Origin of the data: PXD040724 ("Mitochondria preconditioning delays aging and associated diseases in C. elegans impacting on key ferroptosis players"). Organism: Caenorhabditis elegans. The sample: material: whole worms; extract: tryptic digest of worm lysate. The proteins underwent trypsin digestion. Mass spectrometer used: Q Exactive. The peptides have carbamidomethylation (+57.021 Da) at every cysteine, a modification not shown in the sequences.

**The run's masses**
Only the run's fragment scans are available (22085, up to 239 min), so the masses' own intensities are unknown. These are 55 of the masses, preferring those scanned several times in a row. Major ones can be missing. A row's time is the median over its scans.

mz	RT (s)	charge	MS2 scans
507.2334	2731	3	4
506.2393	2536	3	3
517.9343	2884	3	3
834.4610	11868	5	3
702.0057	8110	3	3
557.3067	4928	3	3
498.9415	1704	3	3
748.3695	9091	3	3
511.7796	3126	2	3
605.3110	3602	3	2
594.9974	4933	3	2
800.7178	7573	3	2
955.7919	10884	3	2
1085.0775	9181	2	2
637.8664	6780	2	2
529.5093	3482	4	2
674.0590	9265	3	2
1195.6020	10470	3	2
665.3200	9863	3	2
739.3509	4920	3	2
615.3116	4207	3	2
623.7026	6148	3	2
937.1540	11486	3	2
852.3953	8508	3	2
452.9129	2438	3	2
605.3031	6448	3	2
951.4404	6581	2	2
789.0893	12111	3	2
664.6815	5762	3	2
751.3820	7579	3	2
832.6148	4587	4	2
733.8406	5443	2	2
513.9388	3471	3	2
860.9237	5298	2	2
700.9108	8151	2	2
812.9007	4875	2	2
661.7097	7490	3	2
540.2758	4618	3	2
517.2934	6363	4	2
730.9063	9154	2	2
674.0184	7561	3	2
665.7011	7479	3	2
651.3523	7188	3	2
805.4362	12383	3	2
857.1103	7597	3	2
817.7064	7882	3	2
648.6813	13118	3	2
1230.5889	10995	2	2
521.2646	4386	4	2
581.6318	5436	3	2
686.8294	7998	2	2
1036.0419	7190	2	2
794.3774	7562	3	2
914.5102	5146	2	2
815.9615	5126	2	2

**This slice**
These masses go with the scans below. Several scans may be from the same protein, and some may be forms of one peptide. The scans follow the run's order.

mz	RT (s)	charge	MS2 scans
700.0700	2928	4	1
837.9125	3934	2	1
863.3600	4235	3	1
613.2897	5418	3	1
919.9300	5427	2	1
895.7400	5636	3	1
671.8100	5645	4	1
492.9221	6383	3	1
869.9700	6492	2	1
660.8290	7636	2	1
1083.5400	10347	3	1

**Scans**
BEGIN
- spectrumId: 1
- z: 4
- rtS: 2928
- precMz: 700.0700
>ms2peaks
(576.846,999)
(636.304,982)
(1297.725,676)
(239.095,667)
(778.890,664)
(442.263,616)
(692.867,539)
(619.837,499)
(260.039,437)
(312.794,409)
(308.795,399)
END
Fragment matches: y8++ (442.263); y11++ (576.846); y14++ (778.890)
Peptide matches:
#1 TPYHHSDGESECDEGVLGVPTTRPR selected as M+1 [possible]
Source protein: Protein phosphatase inhibitor 2 (szy-2, Q9N537), if the peptide is right

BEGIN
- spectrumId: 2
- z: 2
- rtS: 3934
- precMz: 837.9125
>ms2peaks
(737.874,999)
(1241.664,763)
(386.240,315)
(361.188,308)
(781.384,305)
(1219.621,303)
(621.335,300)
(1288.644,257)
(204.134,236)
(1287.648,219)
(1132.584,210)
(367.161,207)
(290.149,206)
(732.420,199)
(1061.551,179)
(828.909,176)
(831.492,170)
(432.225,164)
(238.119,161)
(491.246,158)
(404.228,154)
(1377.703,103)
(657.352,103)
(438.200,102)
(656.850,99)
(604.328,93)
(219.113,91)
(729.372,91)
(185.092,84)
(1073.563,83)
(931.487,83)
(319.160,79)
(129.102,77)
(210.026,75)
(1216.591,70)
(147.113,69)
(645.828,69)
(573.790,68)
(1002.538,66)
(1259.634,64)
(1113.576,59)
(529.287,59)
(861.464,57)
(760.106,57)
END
Fragment matches: y1 (147.113); y2 (204.134); y3 (319.160); y5 (491.246); y6 (604.328); y7 (732.420); y8 (831.492); y10 (1061.551); y11 (1132.584); y12 (1219.621); y13++ (645.828); y15++ (737.874); y16++ (781.384); y1-H2O (129.102); b4-H2O (367.161); b5-H2O (438.200); prec-H2O++ (828.909); int(SP) (185.092)
Peptide matches:
#1 [+42.0106]-ASPSASADDVKLTADGK [confident]
Source protein: Protein phosphatase inhibitor 2 (szy-2, Q9N537)

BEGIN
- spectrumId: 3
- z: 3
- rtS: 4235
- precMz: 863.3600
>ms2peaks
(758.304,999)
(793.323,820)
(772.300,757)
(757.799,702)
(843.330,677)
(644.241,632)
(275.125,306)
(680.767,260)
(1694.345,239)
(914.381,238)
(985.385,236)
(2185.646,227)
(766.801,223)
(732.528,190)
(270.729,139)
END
Fragment matches: y6 (644.241); y8 (772.300); y9 (843.330); y10 (914.381); b2 (275.125); b11++ (680.767); b13++ (766.801); b13-H2O++ (757.799); b14-H2O++ (793.323); b13-H2O++ M+1 (758.304)
Peptide matches:
#1 HHPELEDDEEEATAAAAGAGGNMEH [probable]
Source protein: Protein phosphatase inhibitor 2 (szy-2, Q9N537)

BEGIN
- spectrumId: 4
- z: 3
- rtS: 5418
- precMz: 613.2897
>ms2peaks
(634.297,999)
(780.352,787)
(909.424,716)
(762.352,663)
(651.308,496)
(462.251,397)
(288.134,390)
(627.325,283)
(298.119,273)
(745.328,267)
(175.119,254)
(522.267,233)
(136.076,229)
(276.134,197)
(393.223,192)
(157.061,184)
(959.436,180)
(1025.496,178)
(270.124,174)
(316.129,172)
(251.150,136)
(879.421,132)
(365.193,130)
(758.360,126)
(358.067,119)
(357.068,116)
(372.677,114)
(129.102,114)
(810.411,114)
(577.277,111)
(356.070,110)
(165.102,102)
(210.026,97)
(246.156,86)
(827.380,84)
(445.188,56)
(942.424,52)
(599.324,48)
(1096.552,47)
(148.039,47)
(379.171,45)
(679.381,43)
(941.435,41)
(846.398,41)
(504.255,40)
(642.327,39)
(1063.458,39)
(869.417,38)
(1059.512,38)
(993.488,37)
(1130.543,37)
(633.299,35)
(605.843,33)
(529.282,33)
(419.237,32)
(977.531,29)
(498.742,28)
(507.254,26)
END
Fragment matches: y1 (175.119); y2 (246.156); y3 (393.223); y4 (522.267); y5 (651.308); y6 (780.352); y7 (879.421); b2 (251.150); b3 (365.193); b5 (627.325); b6 (758.360); b8 (959.436); y4-H2O (504.255); y5-H2O (633.299); b7-H2O (827.380); b8-H2O (941.435); immonium Y (136.076)
Peptide matches:
#1 IHNVYMSNVEEEFAR [confident]
Source protein: CCR4-NOT transcription complex subunit 7 (ccf-1, Q17345)

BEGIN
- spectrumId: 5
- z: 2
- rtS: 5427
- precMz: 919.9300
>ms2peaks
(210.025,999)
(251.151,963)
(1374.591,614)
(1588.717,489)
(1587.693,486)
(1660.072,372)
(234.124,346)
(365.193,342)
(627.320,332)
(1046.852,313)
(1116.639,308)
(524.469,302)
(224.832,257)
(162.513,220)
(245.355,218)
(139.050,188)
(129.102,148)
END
Fragment matches: y11 (1374.591); y13 (1587.693); b2 (251.151); b3 (365.193); b5 (627.320)
Peptide matches:
#1 IHNVYMSNVEEEFAR selected as M+1 [probable]
Source protein: CCR4-NOT transcription complex subunit 7 (ccf-1, Q17345)

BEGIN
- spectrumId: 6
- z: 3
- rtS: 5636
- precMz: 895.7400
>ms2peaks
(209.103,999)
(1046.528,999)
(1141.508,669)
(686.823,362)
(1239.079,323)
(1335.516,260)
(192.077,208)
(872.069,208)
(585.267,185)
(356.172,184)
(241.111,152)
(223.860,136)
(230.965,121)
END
Fragment matches: y5 (585.267); y10 (1141.508); b2 (209.103); b3 (356.172)
Peptide matches:
#1 AHFDEMNILATYHPTDKDYGSMK selected as M+1 [possible]
#2 AHFDEMN[+0.9840]ILATYHPTDKDYGSMK [unlikely]
The extra dalton could be deamidation or an isotope peak.
Source protein: Protein phosphatase inhibitor 2 (szy-2, Q9N537), if the peptide is right

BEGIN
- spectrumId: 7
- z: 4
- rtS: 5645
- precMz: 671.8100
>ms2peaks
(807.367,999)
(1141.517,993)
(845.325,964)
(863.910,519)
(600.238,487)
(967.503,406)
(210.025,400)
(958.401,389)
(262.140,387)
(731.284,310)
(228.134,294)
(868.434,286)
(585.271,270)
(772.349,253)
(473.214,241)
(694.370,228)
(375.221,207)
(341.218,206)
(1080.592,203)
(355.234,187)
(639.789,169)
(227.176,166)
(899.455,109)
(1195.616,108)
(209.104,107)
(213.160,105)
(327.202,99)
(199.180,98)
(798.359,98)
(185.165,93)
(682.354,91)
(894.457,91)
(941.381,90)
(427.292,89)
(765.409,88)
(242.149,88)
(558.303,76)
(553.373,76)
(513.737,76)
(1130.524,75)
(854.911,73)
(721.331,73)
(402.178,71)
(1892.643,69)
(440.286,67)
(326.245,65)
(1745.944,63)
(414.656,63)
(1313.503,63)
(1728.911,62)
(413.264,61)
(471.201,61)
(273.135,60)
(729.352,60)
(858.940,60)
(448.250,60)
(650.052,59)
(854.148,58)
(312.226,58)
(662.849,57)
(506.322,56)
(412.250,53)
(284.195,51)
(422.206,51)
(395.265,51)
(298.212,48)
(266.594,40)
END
Fragment matches: y4 (422.206); y5 (585.271); y10 (1141.517); y11++ (639.789); y12++ (721.331); y14++ (807.367); y15++ (863.910); b2 (209.104); b4 (471.201); b5 (600.238); b6 (731.284); b7 (845.325); b8 (958.401); b13++ (772.349); y9-H2O++ (513.737); y14-H2O++ (798.359); y15-H2O++ (854.911); b7-NH3++ (414.656); b8-NH3 (941.381); int(IL-CO) (199.180); int(IL) (227.176); int(NI) (228.134); int(ILA) (298.212); int(NIL) (341.218); int(TYH) (402.178); int(ATYH) (473.214)
Peptide matches:
#1 AHFDEMNILATYHPTDKDYGSMK [confident]
Source protein: Protein phosphatase inhibitor 2 (szy-2, Q9N537)

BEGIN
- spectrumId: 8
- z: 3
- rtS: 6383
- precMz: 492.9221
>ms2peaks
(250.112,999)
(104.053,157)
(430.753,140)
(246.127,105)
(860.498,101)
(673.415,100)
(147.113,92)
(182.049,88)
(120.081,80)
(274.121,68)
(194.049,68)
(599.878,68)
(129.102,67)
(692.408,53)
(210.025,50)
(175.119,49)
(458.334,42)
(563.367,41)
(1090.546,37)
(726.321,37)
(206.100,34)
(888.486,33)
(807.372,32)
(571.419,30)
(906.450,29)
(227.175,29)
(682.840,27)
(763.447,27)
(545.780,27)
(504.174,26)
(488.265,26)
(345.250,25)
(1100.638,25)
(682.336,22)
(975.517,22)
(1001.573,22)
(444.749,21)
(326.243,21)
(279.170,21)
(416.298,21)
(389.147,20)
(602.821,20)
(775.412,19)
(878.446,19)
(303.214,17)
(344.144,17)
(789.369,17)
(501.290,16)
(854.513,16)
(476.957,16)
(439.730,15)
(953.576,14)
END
Fragment matches: y1 (175.119); y2 (303.214); y3 (416.298); y4 (563.367); y5 (692.408); y6 (763.447); y7 (860.498); y7++ (430.753); y8 (975.517); y8++ (488.265); y9 (1090.546); y9++ (545.780); y11++ (682.336); b2 (274.121); a2 (246.127); int(LDD) (344.144); int(CLD) (389.147); int(CLDD) (504.174); immonium F (120.081); y11++ M+1 (682.840)
Peptide matches:
#1 ICLDDPAEFLKR [confident]
Source protein: Protein phosphatase inhibitor 2 (szy-2, Q9N537)

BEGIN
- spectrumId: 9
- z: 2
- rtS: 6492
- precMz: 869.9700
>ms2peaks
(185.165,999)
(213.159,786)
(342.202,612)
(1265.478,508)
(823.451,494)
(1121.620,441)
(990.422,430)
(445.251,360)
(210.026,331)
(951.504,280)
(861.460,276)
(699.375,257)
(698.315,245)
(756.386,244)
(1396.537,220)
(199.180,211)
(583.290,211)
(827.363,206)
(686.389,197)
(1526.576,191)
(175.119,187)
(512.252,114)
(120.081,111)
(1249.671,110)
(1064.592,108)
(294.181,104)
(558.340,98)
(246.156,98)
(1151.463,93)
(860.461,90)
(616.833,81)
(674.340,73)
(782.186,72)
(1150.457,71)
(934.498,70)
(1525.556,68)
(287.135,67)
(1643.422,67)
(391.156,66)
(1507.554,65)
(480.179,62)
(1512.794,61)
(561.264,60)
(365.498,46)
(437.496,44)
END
Fragment matches: none
Peptide matches: unidentified

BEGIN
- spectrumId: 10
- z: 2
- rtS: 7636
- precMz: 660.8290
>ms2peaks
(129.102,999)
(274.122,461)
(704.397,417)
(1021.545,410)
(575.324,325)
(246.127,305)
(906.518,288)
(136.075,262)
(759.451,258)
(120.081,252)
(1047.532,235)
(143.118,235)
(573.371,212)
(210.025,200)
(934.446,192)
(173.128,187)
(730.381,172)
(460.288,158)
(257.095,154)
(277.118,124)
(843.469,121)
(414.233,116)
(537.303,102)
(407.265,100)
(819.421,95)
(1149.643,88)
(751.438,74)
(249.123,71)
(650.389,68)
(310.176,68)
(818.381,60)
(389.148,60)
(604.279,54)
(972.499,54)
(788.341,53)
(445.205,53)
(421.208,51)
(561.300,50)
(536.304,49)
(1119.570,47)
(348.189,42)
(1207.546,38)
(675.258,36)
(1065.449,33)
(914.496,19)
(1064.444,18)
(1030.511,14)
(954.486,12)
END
Compared with scan 8, the neutral mass is about 156.10 Da lighter. The peaks in common include scan 8's b2. Shifted by that mass: that scan's y4 to 407.265 (y3 here), y5 to 536.304 (y4 here), y7 to 704.397 (y6 here), y8 to 819.421 (y7 here), y9 to 934.446 (y8 here).
Fragment matches: y3 (407.265); y4 (536.304); y6 (704.397); y7 (819.421); y8 (934.446); y9 (1047.532); y10 (1207.546); y10++ (604.279); b2 (274.122); y1-H2O (129.102); y9-NH3 (1030.511); a2 (246.127); int(CLD) (389.148); int(PAEF) (445.205); immonium F (120.081)
Peptide matches:
#1 ICLDDPAEFLK [confident]
Source protein: Protein phosphatase inhibitor 2 (szy-2, Q9N537)

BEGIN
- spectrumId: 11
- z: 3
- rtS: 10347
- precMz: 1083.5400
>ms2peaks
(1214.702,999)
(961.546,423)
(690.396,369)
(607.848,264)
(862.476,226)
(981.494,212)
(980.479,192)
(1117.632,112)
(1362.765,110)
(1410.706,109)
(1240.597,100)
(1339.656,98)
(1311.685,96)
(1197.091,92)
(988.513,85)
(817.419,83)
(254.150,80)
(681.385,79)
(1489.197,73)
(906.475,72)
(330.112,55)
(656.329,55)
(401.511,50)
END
Fragment matches: y6 (690.396); y8 (862.476); y9 (961.546); y11 (1117.632); y12 (1214.702); y12++ (607.848); y13++ (681.385); b7 (817.419); b8 (980.479); b10 (1240.597); b11 (1339.656); b12 (1410.706); int(PGV) (254.150)
Peptide matches:
#1 IRGFVEDYPYVAMDTEFPGVVATPLGTFR selected as M+1 [probable]
Source protein: CCR4-NOT transcription complex subunit 7 (ccf-1, Q17345)

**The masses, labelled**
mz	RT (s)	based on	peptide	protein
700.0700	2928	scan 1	TPYHHSDGESECDEGVLGVPTTRPR selected as M+1 (uncertain)	szy-2, if the peptide is right
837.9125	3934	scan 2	[+42.0106]-ASPSASADDVKLTADGK	szy-2
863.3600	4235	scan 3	HHPELEDDEEEATAAAAGAGGNMEH	szy-2
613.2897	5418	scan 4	IHNVYMSNVEEEFAR	ccf-1
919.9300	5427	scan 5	IHNVYMSNVEEEFAR selected as M+1	ccf-1
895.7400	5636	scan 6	AHFDEMNILATYHPTDKDYGSMK selected as M+1 (only a guess)	szy-2, if the peptide is right
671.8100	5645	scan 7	AHFDEMNILATYHPTDKDYGSMK	szy-2
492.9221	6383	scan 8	ICLDDPAEFLKR	szy-2
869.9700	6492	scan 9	unassigned	-
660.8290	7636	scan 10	ICLDDPAEFLK	szy-2
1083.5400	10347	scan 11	IRGFVEDYPYVAMDTEFPGVVATPLGTFR selected as M+1	ccf-1

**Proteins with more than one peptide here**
- Scans 2, 3, 7, 8 and 10: 5 peptides of Protein phosphatase inhibitor 2 (szy-2, Q9N537). These scans cover residues 2-30, 52-74 and 169-193 of its 193 residues. Scans 1 and 6 may belong here too.
- Scans 4, 5 and 11: 2 peptides of CCR4-NOT transcription complex subunit 7 (ccf-1, Q17345). These scans cover residues 23-66 of its 310 residues.